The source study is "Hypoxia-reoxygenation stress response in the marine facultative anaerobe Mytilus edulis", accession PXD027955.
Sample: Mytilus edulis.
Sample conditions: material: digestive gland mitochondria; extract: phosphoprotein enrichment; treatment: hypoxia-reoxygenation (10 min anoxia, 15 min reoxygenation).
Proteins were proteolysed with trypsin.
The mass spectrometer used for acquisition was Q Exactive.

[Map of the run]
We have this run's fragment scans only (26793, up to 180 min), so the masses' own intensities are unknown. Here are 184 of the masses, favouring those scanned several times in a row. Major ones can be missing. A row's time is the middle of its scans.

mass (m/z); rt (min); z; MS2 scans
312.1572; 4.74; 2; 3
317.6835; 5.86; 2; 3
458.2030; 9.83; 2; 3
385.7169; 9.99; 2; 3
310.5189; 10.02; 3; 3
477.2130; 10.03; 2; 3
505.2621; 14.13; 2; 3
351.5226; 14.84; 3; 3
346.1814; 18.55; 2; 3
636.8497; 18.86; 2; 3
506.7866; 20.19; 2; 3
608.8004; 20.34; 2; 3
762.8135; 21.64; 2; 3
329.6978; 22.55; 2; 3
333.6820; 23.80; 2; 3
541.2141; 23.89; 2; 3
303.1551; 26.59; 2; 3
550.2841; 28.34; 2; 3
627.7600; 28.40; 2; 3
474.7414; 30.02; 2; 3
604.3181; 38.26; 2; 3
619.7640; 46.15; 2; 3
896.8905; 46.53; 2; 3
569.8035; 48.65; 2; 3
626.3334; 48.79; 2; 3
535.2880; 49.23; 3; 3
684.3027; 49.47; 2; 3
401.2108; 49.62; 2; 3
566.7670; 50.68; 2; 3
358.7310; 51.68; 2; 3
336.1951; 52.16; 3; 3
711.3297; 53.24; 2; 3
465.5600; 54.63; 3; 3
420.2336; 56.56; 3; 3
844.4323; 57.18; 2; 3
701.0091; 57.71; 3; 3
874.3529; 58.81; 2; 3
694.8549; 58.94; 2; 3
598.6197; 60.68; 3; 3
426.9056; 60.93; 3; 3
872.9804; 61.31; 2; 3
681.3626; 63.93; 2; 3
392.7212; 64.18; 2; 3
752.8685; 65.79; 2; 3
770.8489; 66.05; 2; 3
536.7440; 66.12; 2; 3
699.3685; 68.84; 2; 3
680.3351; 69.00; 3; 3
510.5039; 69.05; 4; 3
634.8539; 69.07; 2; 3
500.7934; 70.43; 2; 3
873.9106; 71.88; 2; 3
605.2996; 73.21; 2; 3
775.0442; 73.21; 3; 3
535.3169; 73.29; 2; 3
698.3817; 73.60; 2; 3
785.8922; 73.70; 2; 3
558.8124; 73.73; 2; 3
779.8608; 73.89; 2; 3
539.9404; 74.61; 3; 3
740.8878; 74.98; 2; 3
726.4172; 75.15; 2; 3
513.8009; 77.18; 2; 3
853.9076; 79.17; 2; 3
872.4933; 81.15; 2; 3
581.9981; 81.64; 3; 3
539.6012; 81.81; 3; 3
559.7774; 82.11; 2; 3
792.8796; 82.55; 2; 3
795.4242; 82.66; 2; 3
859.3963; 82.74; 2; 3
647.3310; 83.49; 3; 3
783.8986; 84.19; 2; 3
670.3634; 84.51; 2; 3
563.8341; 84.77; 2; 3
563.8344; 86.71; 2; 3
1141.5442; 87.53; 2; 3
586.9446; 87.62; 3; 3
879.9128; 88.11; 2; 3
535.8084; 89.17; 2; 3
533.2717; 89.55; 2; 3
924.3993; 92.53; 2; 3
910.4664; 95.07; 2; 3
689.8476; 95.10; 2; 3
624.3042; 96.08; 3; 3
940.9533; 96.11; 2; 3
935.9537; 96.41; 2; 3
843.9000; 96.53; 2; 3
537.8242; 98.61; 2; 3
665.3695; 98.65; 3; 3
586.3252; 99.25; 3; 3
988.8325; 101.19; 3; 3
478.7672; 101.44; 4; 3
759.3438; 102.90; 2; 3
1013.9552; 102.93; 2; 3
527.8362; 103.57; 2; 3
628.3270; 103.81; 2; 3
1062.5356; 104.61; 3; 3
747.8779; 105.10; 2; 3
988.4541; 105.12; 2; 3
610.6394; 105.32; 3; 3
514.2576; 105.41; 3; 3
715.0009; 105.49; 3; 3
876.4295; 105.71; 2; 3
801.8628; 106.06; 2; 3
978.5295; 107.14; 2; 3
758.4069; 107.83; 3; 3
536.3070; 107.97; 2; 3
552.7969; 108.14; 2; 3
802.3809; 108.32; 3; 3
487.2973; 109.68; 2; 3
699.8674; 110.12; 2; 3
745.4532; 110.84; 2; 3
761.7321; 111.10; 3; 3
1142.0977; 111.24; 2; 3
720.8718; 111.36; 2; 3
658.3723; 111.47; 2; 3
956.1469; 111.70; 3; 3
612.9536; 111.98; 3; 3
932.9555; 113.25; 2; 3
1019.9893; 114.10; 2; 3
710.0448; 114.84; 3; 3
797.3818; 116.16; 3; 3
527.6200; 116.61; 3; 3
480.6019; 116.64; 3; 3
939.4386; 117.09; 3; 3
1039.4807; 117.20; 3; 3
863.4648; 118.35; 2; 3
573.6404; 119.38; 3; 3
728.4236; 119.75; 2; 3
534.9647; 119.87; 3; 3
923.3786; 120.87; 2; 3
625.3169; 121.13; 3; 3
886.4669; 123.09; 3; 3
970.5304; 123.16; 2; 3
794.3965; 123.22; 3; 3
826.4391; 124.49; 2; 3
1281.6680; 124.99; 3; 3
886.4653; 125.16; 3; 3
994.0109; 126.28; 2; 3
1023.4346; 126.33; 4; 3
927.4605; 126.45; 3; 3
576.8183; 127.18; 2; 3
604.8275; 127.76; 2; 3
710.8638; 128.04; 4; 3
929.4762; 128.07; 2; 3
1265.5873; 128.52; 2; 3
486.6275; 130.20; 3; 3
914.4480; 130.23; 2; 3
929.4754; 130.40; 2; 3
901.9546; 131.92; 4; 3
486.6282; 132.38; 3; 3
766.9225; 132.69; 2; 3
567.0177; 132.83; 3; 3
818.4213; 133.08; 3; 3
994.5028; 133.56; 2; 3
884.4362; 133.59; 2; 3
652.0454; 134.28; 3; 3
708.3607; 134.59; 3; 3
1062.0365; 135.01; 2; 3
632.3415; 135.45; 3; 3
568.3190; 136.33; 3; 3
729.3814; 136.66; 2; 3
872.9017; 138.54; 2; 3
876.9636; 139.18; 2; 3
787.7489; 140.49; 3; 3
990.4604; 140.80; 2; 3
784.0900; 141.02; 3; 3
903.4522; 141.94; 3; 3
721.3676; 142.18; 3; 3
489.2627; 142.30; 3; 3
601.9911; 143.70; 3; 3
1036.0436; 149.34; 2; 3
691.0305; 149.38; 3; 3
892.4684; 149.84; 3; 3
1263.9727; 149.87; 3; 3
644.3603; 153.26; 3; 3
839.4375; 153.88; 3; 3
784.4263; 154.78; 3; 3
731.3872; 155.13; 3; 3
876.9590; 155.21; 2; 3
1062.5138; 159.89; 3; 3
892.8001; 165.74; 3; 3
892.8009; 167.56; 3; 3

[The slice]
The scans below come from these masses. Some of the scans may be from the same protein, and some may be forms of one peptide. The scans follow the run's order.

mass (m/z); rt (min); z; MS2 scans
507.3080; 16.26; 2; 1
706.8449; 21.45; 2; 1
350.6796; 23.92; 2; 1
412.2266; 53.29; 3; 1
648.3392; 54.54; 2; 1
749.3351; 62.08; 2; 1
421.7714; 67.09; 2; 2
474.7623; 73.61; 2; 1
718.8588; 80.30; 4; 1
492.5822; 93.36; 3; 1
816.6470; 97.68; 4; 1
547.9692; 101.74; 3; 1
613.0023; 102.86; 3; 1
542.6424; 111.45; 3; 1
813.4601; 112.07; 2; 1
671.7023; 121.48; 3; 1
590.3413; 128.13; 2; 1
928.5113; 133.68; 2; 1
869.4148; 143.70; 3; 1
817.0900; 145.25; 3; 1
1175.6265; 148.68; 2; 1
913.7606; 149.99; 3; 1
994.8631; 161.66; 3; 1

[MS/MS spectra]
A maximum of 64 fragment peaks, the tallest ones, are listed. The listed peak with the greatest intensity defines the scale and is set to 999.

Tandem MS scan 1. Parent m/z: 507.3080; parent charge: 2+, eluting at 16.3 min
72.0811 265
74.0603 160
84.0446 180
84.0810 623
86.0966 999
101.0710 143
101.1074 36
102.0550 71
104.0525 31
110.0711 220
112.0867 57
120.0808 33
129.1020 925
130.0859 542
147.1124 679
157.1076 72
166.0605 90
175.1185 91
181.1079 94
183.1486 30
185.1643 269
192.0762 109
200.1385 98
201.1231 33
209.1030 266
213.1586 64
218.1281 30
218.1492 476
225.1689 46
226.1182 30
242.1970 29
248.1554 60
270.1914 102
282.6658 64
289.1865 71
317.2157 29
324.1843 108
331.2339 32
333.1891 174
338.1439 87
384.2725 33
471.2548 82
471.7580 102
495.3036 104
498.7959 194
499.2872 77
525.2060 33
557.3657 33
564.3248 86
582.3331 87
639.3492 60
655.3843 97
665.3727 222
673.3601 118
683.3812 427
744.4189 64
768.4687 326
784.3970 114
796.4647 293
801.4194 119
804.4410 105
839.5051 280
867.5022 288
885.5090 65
Interpretation: RIPQSTLAK
Est. probability: 99%
From: Vacuolar proton pump subunit B (MEDL_8795, A0A8S3QEM3)
Annotated peaks:
mz,ion
86.0966,imm(L/I)
129.1020,y1-18
147.1124,y1
84.0810,imm(K-17)
130.0859,y1-17
218.1492,y2
683.3812,b6
768.4687,a7
796.4647,b7
867.5022,b8
839.5051,a8
665.3727,b6-18
498.7959,p-17^2+
84.0446,imm(Q-17)
333.1891,b6-18^2+
74.0603,imm(T)
101.0710,imm(Q)
495.3036,b4
270.1914,b2
200.1385,y2-18
655.3843,a6
582.3331,b5
564.3248,b5-18
744.4189,y7
282.6658,b5-18^2+
248.1554,b4^2+
112.0867,imm(R-17)
101.1074,imm(K)
201.1231,y2-17
331.2339,y3
226.1182,int. PQ
242.1970,a2

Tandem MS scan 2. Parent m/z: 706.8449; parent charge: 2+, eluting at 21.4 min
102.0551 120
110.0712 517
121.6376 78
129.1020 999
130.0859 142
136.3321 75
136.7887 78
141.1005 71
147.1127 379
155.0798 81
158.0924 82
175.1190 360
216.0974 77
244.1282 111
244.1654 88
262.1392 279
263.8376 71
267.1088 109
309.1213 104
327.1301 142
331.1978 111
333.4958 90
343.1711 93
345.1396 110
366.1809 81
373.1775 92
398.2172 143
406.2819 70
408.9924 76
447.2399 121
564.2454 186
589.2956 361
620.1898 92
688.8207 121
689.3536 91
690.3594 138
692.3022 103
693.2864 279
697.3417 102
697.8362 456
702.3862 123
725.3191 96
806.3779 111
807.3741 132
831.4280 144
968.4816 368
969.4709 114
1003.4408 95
Interpretation: QSEVHEIAQQDK at M+1
Est. probability: 99%
From: non-specific serine/threonine protein kinase (MEDL_58966, A0A8S3UKW2)
Annotated peaks:
mz,ion
129.1020,y1-18
110.0712,imm(H)
697.8362,p-17^2+
147.1127,y1
968.4816,y8
589.2956,y5
693.2864,b6-17
262.1392,y2
564.2454,b5-17
831.4280,y7
130.0859,y1-17
327.1301,b3-18
807.3741,b7-17 isotope
702.3862,y6
102.0551,imm(E)
806.3779,b7-17
244.1282,y2-18
345.1396,b3
267.1088,int. HE
692.3022,b6-18
697.3417,p-18^2+
373.1775,y3-17
216.0974,b2

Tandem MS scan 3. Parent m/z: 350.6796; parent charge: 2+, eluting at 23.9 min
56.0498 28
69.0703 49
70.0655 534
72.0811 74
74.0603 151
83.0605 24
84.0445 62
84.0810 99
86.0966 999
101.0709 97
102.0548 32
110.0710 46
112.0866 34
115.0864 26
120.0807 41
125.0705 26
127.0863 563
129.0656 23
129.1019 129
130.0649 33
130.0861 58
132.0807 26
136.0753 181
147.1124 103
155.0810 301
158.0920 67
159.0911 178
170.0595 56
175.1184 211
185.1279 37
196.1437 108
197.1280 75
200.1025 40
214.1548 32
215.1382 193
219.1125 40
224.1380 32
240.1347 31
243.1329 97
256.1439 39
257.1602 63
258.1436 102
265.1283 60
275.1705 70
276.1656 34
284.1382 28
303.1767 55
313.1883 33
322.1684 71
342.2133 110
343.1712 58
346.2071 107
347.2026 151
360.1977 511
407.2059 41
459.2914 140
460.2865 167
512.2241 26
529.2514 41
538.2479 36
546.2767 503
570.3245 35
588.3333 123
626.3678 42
Interpretation: GPWGGAR
Est. probability: 98%
From: Alanine--glyoxylate aminotransferase 2, mitochondrial (MEDL_64462, A0A8S3VH07)
Annotated peaks:
mz,ion
127.0863,a2
70.0655,imm(P)
360.1977,y4
546.2767,y5
155.0810,b2
175.1184,y1
159.0911,imm(W)
101.0709,int. GA-28
322.1684,y6^2+
158.0920,y1-17
265.1283,y5-17^2+
343.1712,y4-17
303.1767,y3
529.2514,y5-17
256.1439,int. PW-28
112.0866,imm(R-17)
284.1382,int. PW
129.0656,int. GA

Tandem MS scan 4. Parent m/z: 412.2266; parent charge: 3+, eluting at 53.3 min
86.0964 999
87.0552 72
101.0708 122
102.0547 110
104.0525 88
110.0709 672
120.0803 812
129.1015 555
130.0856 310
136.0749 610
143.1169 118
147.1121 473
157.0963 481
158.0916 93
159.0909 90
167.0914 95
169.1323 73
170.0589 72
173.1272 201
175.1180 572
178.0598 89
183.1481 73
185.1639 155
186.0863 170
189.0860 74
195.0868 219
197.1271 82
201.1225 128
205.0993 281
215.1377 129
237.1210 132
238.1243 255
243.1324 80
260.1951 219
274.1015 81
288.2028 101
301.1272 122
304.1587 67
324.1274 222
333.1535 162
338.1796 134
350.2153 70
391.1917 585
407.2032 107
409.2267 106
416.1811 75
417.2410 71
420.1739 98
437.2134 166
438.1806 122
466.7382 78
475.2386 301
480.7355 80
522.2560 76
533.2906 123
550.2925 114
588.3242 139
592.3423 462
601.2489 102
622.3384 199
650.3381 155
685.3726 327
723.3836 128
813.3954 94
Interpretation: GHELIPLHYR
Est. probability: 99%
From: non-specific serine/threonine protein kinase (MEDL_58966, A0A8S3UKW2)
Annotated peaks:
mz,ion
86.0964,imm(L/I)
110.0709,imm(H)
136.0749,imm(Y)
175.1180,y1
685.3726,y5
475.2386,y3
238.1243,y3^2+
324.1274,b3
195.0868,b2
437.2134,b4
588.3242,y4
338.1796,y2
550.2925,b5
102.0547,imm(E)
167.0914,a2
158.0916,y1-17

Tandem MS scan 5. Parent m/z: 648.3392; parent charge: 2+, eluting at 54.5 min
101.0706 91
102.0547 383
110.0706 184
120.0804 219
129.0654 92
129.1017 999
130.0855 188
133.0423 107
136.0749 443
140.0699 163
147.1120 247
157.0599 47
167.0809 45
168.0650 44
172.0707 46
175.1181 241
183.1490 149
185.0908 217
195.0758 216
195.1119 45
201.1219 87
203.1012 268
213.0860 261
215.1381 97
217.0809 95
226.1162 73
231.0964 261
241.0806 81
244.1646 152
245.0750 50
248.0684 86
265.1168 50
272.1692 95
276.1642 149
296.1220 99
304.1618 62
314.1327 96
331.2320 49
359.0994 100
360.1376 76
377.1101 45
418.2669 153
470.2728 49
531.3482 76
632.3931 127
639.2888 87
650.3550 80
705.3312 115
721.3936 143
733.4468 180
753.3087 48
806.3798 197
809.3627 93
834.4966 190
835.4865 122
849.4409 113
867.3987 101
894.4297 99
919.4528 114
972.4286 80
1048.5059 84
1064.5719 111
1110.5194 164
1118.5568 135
Interpretation: ETTETTTLSAIK at M+1
Est. probability: 99%
From: non-specific serine/threonine protein kinase (MEDL_58966, A0A8S3UKW2)
Annotated peaks:
mz,ion
129.1017,y1-18
102.0547,a1
203.1012,a2
213.0860,b2-18
231.0964,b2
147.1120,y1
834.4966,y8
130.0855,y1-17
733.4468,y7
418.2669,y4
632.3931,y6
1064.5719,y10
314.1327,b3-18
531.3482,y5
331.2320,y3

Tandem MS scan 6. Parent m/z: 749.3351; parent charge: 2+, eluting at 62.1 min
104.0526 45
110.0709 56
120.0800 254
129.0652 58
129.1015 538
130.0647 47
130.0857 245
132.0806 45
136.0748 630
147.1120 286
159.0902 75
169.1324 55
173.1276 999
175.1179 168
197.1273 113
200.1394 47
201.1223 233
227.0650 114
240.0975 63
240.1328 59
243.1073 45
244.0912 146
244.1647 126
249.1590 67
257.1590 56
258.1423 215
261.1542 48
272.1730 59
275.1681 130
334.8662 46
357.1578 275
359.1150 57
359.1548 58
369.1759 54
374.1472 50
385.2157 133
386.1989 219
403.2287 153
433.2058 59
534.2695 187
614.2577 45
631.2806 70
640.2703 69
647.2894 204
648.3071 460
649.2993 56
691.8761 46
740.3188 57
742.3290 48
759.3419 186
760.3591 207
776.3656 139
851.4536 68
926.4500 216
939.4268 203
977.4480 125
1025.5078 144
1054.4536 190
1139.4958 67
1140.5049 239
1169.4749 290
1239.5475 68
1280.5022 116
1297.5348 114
Interpretation: SLQDDYQNMQQK
Est. probability: 99%
From: non-specific serine/threonine protein kinase (MEDL_58966, A0A8S3UKW2)
Annotated peaks:
mz,ion
173.1276,a2
136.0748,imm(Y)
129.1015,y1-18
648.3071,y5
1169.4749,y9
147.1120,y1
130.0857,y1-17
201.1223,b2
386.1989,y3-17
258.1423,y2-17
939.4268,y7
1054.4536,y8
534.2695,y4
759.3419,y6-17
403.2287,y3
244.0912,int. QD
776.3656,y6
385.2157,y3-18
275.1681,y2
1280.5022,y10-17
1297.5348,y10
631.2806,y5-17
640.2703,y10-18^2+
359.1150,int. QDD
740.3188,p-18^2+
257.1590,y2-18
374.1472,int. QNM
104.0526,imm(M)
243.1073,int. QN

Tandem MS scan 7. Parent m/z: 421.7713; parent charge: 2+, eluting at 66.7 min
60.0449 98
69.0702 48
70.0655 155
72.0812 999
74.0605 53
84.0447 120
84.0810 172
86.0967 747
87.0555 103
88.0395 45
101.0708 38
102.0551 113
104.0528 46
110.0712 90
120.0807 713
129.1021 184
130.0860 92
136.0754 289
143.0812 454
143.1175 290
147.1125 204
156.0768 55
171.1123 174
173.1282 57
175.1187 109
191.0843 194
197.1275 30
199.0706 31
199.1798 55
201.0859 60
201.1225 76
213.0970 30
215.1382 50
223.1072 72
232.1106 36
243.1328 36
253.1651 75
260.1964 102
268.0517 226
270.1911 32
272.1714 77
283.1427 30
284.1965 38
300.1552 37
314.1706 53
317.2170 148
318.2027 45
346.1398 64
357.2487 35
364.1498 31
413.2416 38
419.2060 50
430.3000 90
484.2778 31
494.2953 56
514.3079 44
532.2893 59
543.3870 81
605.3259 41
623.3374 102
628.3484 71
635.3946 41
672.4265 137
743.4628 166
Interpretation: unknown

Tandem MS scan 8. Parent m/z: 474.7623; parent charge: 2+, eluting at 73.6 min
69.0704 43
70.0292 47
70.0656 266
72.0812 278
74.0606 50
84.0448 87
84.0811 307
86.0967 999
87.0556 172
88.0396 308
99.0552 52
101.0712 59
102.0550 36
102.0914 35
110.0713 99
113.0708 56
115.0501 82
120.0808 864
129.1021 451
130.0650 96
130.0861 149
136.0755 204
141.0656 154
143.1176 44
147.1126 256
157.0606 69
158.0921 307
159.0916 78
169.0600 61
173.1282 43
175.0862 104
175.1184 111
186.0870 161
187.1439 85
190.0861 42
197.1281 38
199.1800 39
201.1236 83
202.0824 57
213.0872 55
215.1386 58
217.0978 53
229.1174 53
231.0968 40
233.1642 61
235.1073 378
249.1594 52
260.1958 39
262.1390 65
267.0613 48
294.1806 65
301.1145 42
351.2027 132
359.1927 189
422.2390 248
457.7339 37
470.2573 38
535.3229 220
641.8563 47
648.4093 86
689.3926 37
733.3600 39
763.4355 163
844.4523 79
Interpretation: NADIIAGFK
Est. probability: 99%
From: ABCB1 (MEDL_43355, A0A8S3TG91)
Annotated peaks:
mz,ion
86.0967,imm(L/I)
120.0808,imm(F)
129.1021,y1-18
88.0396,imm(D)
84.0811,imm(K-17)
158.0921,a2
147.1126,y1
422.2390,y4
535.3229,y5
87.0556,a1
763.4355,y7
186.0870,b2
130.0861,y1-17
351.2027,y3
648.4093,y6
201.1236,int. DI-28
294.1806,y2
169.0600,b2-17
229.1174,int. DI
301.1145,b3

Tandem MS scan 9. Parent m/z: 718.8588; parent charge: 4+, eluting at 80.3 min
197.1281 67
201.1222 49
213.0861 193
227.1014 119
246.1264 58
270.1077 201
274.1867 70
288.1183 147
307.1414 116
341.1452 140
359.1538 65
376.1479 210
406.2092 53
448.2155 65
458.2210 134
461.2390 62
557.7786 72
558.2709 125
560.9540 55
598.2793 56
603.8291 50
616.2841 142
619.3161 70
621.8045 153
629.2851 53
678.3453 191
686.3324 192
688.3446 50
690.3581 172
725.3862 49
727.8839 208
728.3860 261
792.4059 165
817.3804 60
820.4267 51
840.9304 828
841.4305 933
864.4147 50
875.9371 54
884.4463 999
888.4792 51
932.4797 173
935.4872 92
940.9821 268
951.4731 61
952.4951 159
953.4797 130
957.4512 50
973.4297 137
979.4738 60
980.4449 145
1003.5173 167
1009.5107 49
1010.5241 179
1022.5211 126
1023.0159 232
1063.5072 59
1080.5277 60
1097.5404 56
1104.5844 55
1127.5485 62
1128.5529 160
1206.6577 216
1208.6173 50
Interpretation: ADTAVGTPDYISPEVLQSQGRPGHYGR at M+1
Est. probability: 99%
From: non-specific serine/threonine protein kinase (MEDL_58966, A0A8S3UKW2)
Annotated peaks:
mz,ion
884.4463,y16^2+
841.4305,y15^2+ isotope
840.9304,y15^2+
940.9821,y17^2+
728.3860,y13^2+ isotope
1023.0159,y18^2+ isotope
376.1479,int. PDY
727.8839,y13^2+
270.1077,b3-18
213.0861,int. PD
686.3324,y6
678.3453,y12^2+
932.4797,y17-17^2+
792.4059,y14^2+
1128.5529,y20^2+
621.8045,y11^2+
288.1183,b3
616.2841,b7
341.1452,b4-18
973.4297,b10-18
458.2210,b5
1022.5211,y18^2+
227.1014,int. PE
557.7786,y10^2+
359.1538,b4
461.2390,int. YISP
598.2793,b7-18
560.9540,y15^3+
875.9371,y16-17^2+
201.1222,int. IS

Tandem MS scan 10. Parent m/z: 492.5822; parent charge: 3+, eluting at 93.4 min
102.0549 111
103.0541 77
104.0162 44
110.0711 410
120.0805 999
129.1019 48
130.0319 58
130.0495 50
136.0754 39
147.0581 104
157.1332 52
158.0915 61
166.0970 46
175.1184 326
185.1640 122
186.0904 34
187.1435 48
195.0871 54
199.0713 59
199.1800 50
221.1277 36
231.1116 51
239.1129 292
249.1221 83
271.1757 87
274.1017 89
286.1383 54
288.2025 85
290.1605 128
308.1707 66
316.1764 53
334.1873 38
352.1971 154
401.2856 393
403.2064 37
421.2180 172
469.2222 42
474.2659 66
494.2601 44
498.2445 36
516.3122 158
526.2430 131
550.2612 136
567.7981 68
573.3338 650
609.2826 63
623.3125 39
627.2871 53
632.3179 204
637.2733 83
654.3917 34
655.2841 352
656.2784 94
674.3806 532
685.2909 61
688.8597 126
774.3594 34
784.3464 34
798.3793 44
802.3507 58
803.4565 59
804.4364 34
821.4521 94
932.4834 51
Interpretation: HTLC(pam)EFTGDILR
Est. probability: 90%
From: Vacuolar proton pump subunit B (MEDL_8795, A0A8S3QEM3)
Annotated peaks:
mz,ion
120.0805,imm(F)
573.3338,y5
674.3806,y6
110.0711,imm(H)
401.2856,y3
655.2841,b5
175.1184,y1
239.1129,b2
516.3122,y4
352.1971,b3
526.2430,b4
102.0549,imm(E)
821.4521,y7
274.1017,int. TGD
271.1757,y2-17
288.2025,y2
637.2733,b5-18
249.1221,int. FT
158.0915,y1-17
802.3507,b6
286.1383,int. GDI
627.2871,a5
932.4834,y8-18
231.1116,int. FT-18
334.1873,b3-18
498.2445,a4
221.1277,int. FT-28
784.3464,b6-18
774.3594,a6

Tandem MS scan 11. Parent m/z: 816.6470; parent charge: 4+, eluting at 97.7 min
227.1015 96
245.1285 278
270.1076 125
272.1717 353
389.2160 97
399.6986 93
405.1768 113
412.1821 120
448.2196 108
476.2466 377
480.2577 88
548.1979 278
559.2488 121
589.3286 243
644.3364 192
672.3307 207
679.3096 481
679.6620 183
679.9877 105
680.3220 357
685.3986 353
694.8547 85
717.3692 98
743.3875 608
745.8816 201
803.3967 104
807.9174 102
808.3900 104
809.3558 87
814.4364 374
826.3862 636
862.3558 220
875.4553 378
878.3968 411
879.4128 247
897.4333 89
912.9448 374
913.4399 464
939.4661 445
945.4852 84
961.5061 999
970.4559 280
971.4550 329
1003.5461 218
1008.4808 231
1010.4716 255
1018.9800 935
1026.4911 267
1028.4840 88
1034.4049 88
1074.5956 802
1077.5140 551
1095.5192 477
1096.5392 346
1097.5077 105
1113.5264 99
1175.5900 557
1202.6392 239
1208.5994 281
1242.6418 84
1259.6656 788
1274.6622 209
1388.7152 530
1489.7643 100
Interpretation: DANIHEFISSLPDGYDTNVGDKGTQLSGGQK
Est. probability: 90%
From: ABCB1 (MEDL_43355, A0A8S3TG91)
Annotated peaks:
mz,ion
1018.9800,y20^2+
1175.5900,y12
1388.7152,y14
913.4399,y18^2+ isotope
875.4553,y9
476.2466,y5
912.9448,y18^2+
970.4559,y19^2+
548.1979,int. PDGYD
1026.4911,y29^3+
1010.4716,b9-17
589.3286,y6
1003.5461,y10
1274.6622,y13
679.6620,y20^3+
270.1076,int. PDG
405.1768,b7-18^2+
1097.5077,b10-17
1489.7643,y15
389.2160,y4
809.3558,b7-18
694.8547,y14^2+

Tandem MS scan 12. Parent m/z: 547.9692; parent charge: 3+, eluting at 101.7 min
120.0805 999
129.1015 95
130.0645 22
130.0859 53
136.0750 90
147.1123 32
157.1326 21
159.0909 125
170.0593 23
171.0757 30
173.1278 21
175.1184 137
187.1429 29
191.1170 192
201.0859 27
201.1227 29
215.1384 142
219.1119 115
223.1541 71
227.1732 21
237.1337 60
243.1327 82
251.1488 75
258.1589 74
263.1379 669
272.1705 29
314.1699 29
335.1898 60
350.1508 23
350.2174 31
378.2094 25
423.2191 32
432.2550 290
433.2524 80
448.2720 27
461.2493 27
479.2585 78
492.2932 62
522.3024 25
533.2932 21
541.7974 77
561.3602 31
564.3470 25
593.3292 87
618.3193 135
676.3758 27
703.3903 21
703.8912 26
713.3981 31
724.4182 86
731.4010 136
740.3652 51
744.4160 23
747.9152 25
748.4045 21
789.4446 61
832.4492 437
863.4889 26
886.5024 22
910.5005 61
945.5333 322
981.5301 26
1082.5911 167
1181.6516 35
Interpretation: FAEIVHLTLADGTVR
Est. probability: 99%
From: Vacuolar proton pump subunit B (MEDL_8795, A0A8S3QEM3)
Annotated peaks:
mz,ion
120.0805,imm(F)
832.4492,y8
945.5333,y9
432.2550,y4
191.1170,a2
1082.5911,y10
215.1384,int. LT
175.1184,y1
731.4010,y7
618.3193,y6
219.1119,b2
243.1327,int. EI
479.2585,int. EIVH
541.7974,y10^2+
251.1488,int. HL
223.1541,int. HL-28
237.1337,int. VH
1181.6516,y11
350.2174,int. IVH
713.3981,y7-18
201.1227,int. TV
314.1699,int. AEI
187.1429,int. LT-28
201.0859,int. AE
703.8912,y13-18^2+ isotope
747.9152,y14^2+
173.1278,int. TV-28
703.3903,y13-18^2+

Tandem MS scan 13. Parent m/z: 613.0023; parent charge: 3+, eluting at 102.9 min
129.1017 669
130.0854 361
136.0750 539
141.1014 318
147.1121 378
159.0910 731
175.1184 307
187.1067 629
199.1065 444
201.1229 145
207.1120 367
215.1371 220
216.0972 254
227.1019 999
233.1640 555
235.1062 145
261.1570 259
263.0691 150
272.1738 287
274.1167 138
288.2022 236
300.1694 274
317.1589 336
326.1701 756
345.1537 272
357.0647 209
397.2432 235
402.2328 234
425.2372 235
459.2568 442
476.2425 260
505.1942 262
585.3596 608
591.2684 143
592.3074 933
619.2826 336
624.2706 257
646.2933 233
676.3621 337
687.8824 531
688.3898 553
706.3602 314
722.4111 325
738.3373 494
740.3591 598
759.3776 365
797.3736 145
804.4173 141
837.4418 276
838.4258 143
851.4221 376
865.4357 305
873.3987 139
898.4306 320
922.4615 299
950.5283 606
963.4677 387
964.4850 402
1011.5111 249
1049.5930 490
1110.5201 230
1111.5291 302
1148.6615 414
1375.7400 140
Interpretation: AGSFVPEVVLDHPELVK at M+1
Est. probability: 99%
From: BHMT (MEDL_17607, A0A8S3R7I7)
Annotated peaks:
mz,ion
129.1017,y1-18
585.3596,y5
950.5283,y8
688.3898,y12^2+ isotope
687.8824,y12^2+
1049.5930,y9
1148.6615,y10
147.1121,y1
130.0854,y1-17
722.4111,y6
837.4418,y7
345.1537,b4-18
216.0972,b3

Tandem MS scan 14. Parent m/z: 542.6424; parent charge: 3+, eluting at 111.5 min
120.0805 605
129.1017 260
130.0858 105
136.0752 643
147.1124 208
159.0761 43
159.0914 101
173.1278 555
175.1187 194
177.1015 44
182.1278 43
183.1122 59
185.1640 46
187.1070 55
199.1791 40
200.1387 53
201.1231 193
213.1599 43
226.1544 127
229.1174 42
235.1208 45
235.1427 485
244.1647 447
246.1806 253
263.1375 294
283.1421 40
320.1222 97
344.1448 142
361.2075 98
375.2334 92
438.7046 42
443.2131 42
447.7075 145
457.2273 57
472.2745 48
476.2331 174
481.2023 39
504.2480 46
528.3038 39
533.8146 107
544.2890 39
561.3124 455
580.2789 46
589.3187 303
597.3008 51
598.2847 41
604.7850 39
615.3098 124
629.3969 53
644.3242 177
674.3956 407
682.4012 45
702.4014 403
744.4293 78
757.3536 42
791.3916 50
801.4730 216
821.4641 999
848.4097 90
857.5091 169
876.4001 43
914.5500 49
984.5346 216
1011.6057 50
Interpretation: TVSGVNGPLVILDDVK
Est. probability: 99%
From: Vacuolar proton pump subunit B (MEDL_8795, A0A8S3QEM3)
Annotated peaks:
mz,ion
173.1278,a2
702.4014,y6
589.3187,y5
129.1017,y1-18
246.1806,y2
801.4730,y7
147.1124,y1
201.1231,b2
476.2331,y4
344.1448,int. LDD
615.3098,b7
130.0858,y1-17
361.2075,y3
183.1122,b2-18
457.2273,int. ILDD
597.3008,b7-18
1011.6057,y9
914.5500,y8
443.2131,int. LDDV
598.2847,b7-17
Likely also present: HPKPDFGDLSNLGFGDLDPK/4 at m/z 543.02, with y2 244.1647, y4 472.2745, y6 644.3242, y7 791.3916, y8 848.4097

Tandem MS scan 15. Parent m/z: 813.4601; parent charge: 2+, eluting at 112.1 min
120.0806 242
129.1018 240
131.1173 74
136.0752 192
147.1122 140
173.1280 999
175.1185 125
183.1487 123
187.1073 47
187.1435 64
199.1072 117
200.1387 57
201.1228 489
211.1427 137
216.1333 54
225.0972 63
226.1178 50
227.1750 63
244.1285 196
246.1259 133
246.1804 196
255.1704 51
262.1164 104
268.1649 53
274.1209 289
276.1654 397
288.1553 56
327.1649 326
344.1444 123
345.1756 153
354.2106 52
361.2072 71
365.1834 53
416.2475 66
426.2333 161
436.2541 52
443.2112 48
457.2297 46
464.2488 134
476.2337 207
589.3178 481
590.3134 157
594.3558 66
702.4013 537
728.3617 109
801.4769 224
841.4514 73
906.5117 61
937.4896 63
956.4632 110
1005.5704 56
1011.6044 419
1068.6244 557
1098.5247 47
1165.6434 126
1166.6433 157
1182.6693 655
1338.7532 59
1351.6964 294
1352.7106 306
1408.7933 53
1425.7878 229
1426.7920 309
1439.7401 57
Same neutral mass as scan 14, in a different charge state. Recurring here: that scan's y1, y2, y3, y4, y5, y6, y7 and y9.
Interpretation: TVSGVNGPLVILDDVK
Est. probability: 99%
From: Vacuolar proton pump subunit B (MEDL_8795, A0A8S3QEM3)
Annotated peaks:
mz,ion
173.1280,a2
1182.6693,y11
1068.6244,y10
702.4013,y6
201.1228,b2
589.3178,y5
1011.6044,y9
327.1649,b4-18
1426.7920,y14 isotope
129.1018,y1-18
1425.7878,y14
801.4769,y7
476.2337,y4
246.1804,y2
244.1285,int. VSG
426.2333,b5-18
1166.6433,y11-17 isotope
345.1756,b4
147.1122,y1
211.1427,int. PL
1165.6434,y11-17
344.1444,int. LDD
183.1487,int. PL-28
361.2072,y3
227.1750,int. IL
1338.7532,y13
288.1553,b3
268.1649,int. GPL
226.1178,int. VSG-18
443.2112,int. LDDV
187.1073,int. VS
457.2297,int. ILDD

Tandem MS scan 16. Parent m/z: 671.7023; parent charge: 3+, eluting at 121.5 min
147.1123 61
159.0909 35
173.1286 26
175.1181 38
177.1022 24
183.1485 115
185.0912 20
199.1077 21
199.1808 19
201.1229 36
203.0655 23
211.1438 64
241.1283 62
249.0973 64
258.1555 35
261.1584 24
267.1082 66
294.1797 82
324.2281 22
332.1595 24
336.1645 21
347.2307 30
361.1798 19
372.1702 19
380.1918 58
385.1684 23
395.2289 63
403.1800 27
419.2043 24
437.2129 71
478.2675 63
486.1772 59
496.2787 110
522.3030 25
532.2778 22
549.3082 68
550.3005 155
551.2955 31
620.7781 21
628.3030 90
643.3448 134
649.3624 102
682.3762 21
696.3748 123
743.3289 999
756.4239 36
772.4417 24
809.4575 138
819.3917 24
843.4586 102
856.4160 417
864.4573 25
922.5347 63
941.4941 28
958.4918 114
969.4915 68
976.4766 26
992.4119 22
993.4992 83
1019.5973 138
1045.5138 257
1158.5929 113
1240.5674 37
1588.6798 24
Interpretation: EHIGIVSQEPILFAMSIK at M+1
Est. probability: 99%
From: ABCB1 (MEDL_43355, A0A8S3TG91)
Annotated peaks:
mz,ion
550.3005,b5
1019.5973,y9
809.4575,y7
696.3748,y6
649.3624,b6
993.4992,b9
437.2129,b4
549.3082,y5
267.1082,b2
249.0973,b2-18
478.2675,y4
922.5347,y8
147.1123,y1
380.1918,b3
347.2307,y3
976.4766,b9-17
864.4573,b8
522.3030,a5
419.2043,b4-18
324.2281,int. PIL
682.3762,y12^2+

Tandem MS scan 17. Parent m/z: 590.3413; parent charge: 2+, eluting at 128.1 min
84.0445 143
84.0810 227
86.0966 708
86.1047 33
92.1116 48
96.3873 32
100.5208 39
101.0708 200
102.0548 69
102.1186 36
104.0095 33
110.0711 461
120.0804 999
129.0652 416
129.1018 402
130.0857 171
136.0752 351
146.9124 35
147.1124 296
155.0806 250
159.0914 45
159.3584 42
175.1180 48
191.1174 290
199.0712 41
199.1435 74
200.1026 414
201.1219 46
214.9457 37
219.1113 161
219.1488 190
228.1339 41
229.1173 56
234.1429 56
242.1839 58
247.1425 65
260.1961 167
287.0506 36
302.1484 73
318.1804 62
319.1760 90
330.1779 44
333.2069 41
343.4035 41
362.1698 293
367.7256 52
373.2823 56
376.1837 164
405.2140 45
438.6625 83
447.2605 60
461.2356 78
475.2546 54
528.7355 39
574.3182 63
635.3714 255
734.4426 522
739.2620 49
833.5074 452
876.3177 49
Interpretation: GAAFVVFDIIK
Est. probability: 99%
From: ABCB1 (MEDL_43355, A0A8S3TG91)
Annotated peaks:
mz,ion
120.0804,imm(F)
86.0966,imm(L/I)
734.4426,y6
833.5074,y7
129.0652,b2
200.1026,b3
129.1018,y1-18
147.1124,y1
362.1698,int. VFD
191.1174,int. AF-28
635.3714,y5
84.0810,imm(K-17)
101.0708,a2
219.1488,int. FV-28
130.0857,y1-17
260.1961,y2
376.1837,int. FDI
219.1113,int. AF
461.2356,int. VVFD
199.1435,int. VV
247.1425,int. FV
318.1804,int. AFV
242.1839,y2-18
229.1173,int. DI
373.2823,y3
475.2546,int. VFDI
367.7256,y6^2+
201.1219,int. DI-28

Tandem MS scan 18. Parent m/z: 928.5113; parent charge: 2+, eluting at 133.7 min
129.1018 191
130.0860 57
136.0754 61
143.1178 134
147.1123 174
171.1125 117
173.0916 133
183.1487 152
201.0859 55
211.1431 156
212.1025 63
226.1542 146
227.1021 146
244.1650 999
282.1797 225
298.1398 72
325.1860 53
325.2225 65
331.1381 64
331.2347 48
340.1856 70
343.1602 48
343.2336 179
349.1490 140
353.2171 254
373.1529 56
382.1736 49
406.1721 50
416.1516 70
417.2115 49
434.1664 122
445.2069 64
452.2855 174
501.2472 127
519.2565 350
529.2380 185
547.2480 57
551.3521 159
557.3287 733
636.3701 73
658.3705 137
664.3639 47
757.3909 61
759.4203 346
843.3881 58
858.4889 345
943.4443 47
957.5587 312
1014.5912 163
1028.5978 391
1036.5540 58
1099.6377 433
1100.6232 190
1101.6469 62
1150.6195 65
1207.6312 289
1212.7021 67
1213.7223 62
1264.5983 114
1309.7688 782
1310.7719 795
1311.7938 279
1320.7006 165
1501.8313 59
Interpretation: GIGN(deam)GFPLAAVVTTPEIAK
Est. probability: 98%
From: Alanine--glyoxylate aminotransferase 2, mitochondrial (MEDL_64462, A0A8S3VH07)
Annotated peaks:
mz,ion
1310.7719,y13 isotope
1309.7688,y13
557.3287,y5
1099.6377,y11
1028.5978,y10
519.2565,a6
759.4203,y7
858.4889,y8
957.5587,y9
353.2171,int. PLAA
282.1797,int. PLA
129.1018,y1-18
529.2380,b6-18
452.2855,int. PLAAV
147.1123,y1
551.3521,int. PLAAVV
658.3705,y6
143.1178,a2
171.1125,b2
340.1856,int. PEI
1212.7021,y12
757.3909,b8
130.0860,y1-17
547.2480,b6
382.1736,b5-18
331.2347,y3
343.1602,b4

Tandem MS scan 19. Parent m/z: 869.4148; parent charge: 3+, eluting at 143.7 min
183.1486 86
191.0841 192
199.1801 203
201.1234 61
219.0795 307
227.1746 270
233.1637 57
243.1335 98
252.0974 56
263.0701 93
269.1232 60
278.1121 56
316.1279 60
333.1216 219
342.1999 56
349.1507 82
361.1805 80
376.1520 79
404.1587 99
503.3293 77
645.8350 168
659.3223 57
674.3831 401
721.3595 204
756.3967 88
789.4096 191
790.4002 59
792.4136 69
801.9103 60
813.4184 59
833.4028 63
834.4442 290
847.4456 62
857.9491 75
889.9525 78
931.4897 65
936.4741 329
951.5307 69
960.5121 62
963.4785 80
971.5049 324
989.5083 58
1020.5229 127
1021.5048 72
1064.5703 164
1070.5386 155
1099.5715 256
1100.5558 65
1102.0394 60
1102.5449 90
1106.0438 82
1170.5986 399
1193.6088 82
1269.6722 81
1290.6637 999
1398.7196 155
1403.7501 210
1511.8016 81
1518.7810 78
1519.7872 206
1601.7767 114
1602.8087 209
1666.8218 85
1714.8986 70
Interpretation: M(ox)ANAYNFIM(ox)DLPEKFDTLVGER
Est. probability: 99%
From: ABCB1 (MEDL_43355, A0A8S3TG91)
Annotated peaks:
mz,ion
1290.6637,y11
674.3831,y6
936.4741,y8
219.0795,b2
333.1216,b3
1403.7501,y12
191.0841,a2
789.4096,y7
645.8350,y11^2+
1064.5703,y9
404.1587,b4
263.0701,int. M(ox)D
1102.5449,y18^2+ isotope
349.1507,int. NAY
1193.6088,y10
963.4785,y16^2+
361.1805,y3
376.1520,int. IM(ox)D
889.9525,y15^2+
1518.7810,y13
857.9491,y15-64^2+
1714.8986,y15-64
931.4897,y16-64^2+
833.4028,y14^2+
1102.0394,y18^2+
269.1232,b3-64
278.1121,int. YN

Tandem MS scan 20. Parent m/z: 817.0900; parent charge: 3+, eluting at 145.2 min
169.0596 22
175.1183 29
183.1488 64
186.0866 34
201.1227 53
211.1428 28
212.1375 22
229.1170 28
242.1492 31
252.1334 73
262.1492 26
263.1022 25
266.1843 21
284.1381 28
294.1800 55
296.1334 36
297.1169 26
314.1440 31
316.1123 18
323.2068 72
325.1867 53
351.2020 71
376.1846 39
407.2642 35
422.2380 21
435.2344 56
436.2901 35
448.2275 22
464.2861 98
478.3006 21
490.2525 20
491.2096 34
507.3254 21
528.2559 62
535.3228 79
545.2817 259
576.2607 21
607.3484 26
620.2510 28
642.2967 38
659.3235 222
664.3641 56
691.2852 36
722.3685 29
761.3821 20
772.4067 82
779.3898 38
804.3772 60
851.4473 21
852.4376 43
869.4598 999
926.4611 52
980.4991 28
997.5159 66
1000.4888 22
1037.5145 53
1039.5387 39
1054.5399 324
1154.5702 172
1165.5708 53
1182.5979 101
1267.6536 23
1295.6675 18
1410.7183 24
Interpretation: GPPVLAEDFLDIQGQPINPWSR
Est. probability: 99%
From: Vacuolar proton pump subunit B (MEDL_8795, A0A8S3QEM3)
Annotated peaks:
mz,ion
869.4598,y7
1054.5399,y9
545.2817,y4
659.3235,y5
1154.5702,b11
1182.5979,y10
464.2861,b5
772.4067,y6
535.3228,b6
252.1334,b3
323.2068,a4
351.2020,b4
997.5159,y8
183.1488,int. PI-28
528.2559,y4-17
435.2344,y7^2+
664.3641,b7
294.1800,int. PPV
1037.5145,y9-17
201.1227,int. LD-28
1165.5708,y10-17
325.1867,int. PIN
926.4611,b9
852.4376,y7-17
1039.5387,b10
376.1846,int. DFL
642.2967,y5-17
779.3898,b8
407.2642,int. PPVL
436.2901,a5
186.0866,int. QG
491.2096,int. DFLD
314.1440,int. QGQ
242.1492,int. IQ
175.1183,y1
980.4991,y8-17
284.1381,int. PW
229.1170,int. LD
211.1428,int. PI
262.1492,y2
263.1022,int. DF
1410.7183,y12
1267.6536,b12
448.2275,y3
507.3254,a6
422.2380,int. PINP
478.3006,int. PPVLA
851.4473,y7-18
490.2525,y8-18^2+
761.3821,b8-18
316.1123,int. AED

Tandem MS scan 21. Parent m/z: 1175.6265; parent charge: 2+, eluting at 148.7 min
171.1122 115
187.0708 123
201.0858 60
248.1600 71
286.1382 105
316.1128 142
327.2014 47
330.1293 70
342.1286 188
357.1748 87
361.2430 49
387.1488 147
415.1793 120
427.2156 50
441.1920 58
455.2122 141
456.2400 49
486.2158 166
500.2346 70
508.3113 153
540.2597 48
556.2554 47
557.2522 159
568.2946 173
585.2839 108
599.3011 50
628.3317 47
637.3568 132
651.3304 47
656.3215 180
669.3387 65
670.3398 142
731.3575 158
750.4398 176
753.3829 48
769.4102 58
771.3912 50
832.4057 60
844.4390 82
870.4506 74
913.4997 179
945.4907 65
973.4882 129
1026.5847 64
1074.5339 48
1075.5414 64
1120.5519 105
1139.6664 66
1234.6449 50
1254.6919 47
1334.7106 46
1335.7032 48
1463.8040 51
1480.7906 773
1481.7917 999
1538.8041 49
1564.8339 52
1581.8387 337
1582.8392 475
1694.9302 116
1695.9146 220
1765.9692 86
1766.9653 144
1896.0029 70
Interpretation: AVVGEEALTPEDLLYLEFLTK
Est. probability: 99%
From: Vacuolar proton pump subunit B (MEDL_8795, A0A8S3QEM3)
Annotated peaks:
mz,ion
1481.7917,y12 isotope
1480.7906,y12
1582.8392,y13 isotope
1581.8387,y13
342.1286,int. PED
656.3215,b7
913.4997,y7
750.4398,y6
568.2946,int. PEDLL
731.3575,int. PEDLLY
508.3113,y4
387.1488,int. GEEA
1766.9653,y15 isotope
316.1128,int. GEE
455.2122,int. PEDL
637.3568,y5
415.1793,int. VGEE
1694.9302,y14
171.1122,b2
585.2839,b6
286.1382,int. VGE
1765.9692,y15
870.4506,b9
248.1600,y2
330.1293,int. EEA
1139.6664,y9
1026.5847,y8
769.4102,b8
361.2430,y3
456.2400,b5
327.2014,b4
628.3317,a7
1254.6919,y10

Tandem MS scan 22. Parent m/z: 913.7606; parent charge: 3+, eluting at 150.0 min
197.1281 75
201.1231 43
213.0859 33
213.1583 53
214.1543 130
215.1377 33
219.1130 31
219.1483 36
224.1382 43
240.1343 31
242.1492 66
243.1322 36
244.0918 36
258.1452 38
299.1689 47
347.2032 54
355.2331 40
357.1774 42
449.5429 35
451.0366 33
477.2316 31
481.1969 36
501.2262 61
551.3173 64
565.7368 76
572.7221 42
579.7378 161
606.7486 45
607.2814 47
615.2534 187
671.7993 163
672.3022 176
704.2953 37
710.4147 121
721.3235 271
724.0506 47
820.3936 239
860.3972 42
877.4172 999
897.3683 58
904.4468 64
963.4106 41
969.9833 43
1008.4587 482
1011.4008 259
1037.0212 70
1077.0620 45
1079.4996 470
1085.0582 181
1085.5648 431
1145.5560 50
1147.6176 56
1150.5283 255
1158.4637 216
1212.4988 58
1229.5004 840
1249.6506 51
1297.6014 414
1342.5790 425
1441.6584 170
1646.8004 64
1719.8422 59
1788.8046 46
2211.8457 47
Interpretation: SVLDDHDDNFAIVFAAMGVNMETAR at M+1
Est. probability: 98%
From: Vacuolar proton pump subunit B (MEDL_8795, A0A8S3QEM3)
Annotated peaks:
mz,ion
877.4172,y8
1229.5004,b11
1008.4587,y9
1079.4996,y10
1342.5790,b12
1297.6014,y12
721.3235,y6
1011.4008,b9
1150.5283,y11
820.3936,y7
1158.4637,b10
615.2534,b11^2+
672.3022,b12^2+ isotope
1441.6584,b13
671.7993,b12^2+
579.7378,b10^2+
1212.4988,b11-17
897.3683,b8
347.2032,y3
213.1583,int. VL
607.2814,y5
606.7486,b11-17^2+
860.3972,y8-17
704.2953,y6-17
219.1130,int. FA

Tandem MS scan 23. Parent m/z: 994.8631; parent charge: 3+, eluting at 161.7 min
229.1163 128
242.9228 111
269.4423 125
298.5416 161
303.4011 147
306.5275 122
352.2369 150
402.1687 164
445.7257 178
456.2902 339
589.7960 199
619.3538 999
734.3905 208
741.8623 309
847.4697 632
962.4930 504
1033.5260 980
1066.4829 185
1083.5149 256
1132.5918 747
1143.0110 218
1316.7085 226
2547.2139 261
Interpretation: NPNSELNINSLLDGLAALVADLDYPAIR at M+1
Est. probability: 85%
From: non-specific serine/threonine protein kinase (MEDL_58966, A0A8S3UKW2)
Annotated peaks:
mz,ion
619.3538,y5
1033.5260,y9
1132.5918,y10
847.4697,y7
962.4930,y8
456.2902,y4
1083.5149,b10
1316.7085,y12
734.3905,y6
1066.4829,b10-17
229.1163,int. LD

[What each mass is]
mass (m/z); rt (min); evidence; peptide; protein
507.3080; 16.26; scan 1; RIPQSTLAK; Vacuolar proton pump subunit B (A0A8S3QEM3)
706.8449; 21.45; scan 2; QSEVHEIAQQDK at M+1; non-specific serine/threonine protein kinase (A0A8S3UKW2)
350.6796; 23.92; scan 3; GPWGGAR; Alanine--glyoxylate aminotransferase 2, mitochondrial (A0A8S3VH07)
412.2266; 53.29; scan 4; GHELIPLHYR; non-specific serine/threonine protein kinase (A0A8S3UKW2)
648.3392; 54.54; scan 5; ETTETTTLSAIK at M+1; non-specific serine/threonine protein kinase (A0A8S3UKW2)
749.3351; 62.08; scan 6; SLQDDYQNMQQK; non-specific serine/threonine protein kinase (A0A8S3UKW2)
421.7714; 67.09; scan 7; no label; -
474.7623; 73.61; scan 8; NADIIAGFK; ABCB1 (A0A8S3TG91)
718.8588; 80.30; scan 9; ADTAVGTPDYISPEVLQSQGRPGHYGR at M+1; non-specific serine/threonine protein kinase (A0A8S3UKW2)
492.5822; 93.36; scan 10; HTLC(pam)EFTGDILR; Vacuolar proton pump subunit B (A0A8S3QEM3)
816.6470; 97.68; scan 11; DANIHEFISSLPDGYDTNVGDKGTQLSGGQK; ABCB1 (A0A8S3TG91)
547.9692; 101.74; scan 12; FAEIVHLTLADGTVR; Vacuolar proton pump subunit B (A0A8S3QEM3)
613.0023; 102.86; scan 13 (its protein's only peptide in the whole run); AGSFVPEVVLDHPELVK at M+1; BHMT (A0A8S3R7I7) (rests on one peptide)
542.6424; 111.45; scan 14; TVSGVNGPLVILDDVK; Vacuolar proton pump subunit B (A0A8S3QEM3)
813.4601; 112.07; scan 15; TVSGVNGPLVILDDVK; Vacuolar proton pump subunit B (A0A8S3QEM3)
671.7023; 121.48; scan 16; EHIGIVSQEPILFAMSIK at M+1; ABCB1 (A0A8S3TG91)
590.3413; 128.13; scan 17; GAAFVVFDIIK; ABCB1 (A0A8S3TG91)
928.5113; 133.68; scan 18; GIGN(deam)GFPLAAVVTTPEIAK; Alanine--glyoxylate aminotransferase 2, mitochondrial (A0A8S3VH07)
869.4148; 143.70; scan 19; M(ox)ANAYNFIM(ox)DLPEKFDTLVGER; ABCB1 (A0A8S3TG91)
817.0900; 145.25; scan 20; GPPVLAEDFLDIQGQPINPWSR; Vacuolar proton pump subunit B (A0A8S3QEM3)
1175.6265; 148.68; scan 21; AVVGEEALTPEDLLYLEFLTK; Vacuolar proton pump subunit B (A0A8S3QEM3)
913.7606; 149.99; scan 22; SVLDDHDDNFAIVFAAMGVNMETAR at M+1; Vacuolar proton pump subunit B (A0A8S3QEM3)
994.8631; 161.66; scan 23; NPNSELNINSLLDGLAALVADLDYPAIR at M+1; non-specific serine/threonine protein kinase (A0A8S3UKW2)

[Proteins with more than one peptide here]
- Scans 1, 10, 12, 14, 15, 20, 21 and 22: 7 peptides of Vacuolar proton pump subunit B (MEDL_8795, A0A8S3QEM3). These scans cover residues 35-50, 54-68, 95-106, 128-149, 205-229, 424-444 and 481-489 of its 511 residues.
- Scans 2, 4, 5, 6, 9 and 23: 6 peptides of non-specific serine/threonine protein kinase (MEDL_58966, A0A8S3UKW2). These scans cover residues 21-48, 205-231, 662-673, 937-948, 1158-1169 and 1177-1186 of its 1312 residues.
- Scans 3 and 18: 2 peptides of Alanine--glyoxylate aminotransferase 2, mitochondrial (MEDL_64462, A0A8S3VH07). These scans cover residues 218-224 and 337-355 of its 477 residues.
- Scans 8, 11, 16, 17 and 19: 5 peptides of ABCB1 (MEDL_43355, A0A8S3TG91). These scans cover residues 440-450, 548-565, 586-607, 674-682 and 1234-1264 of its 1361 residues.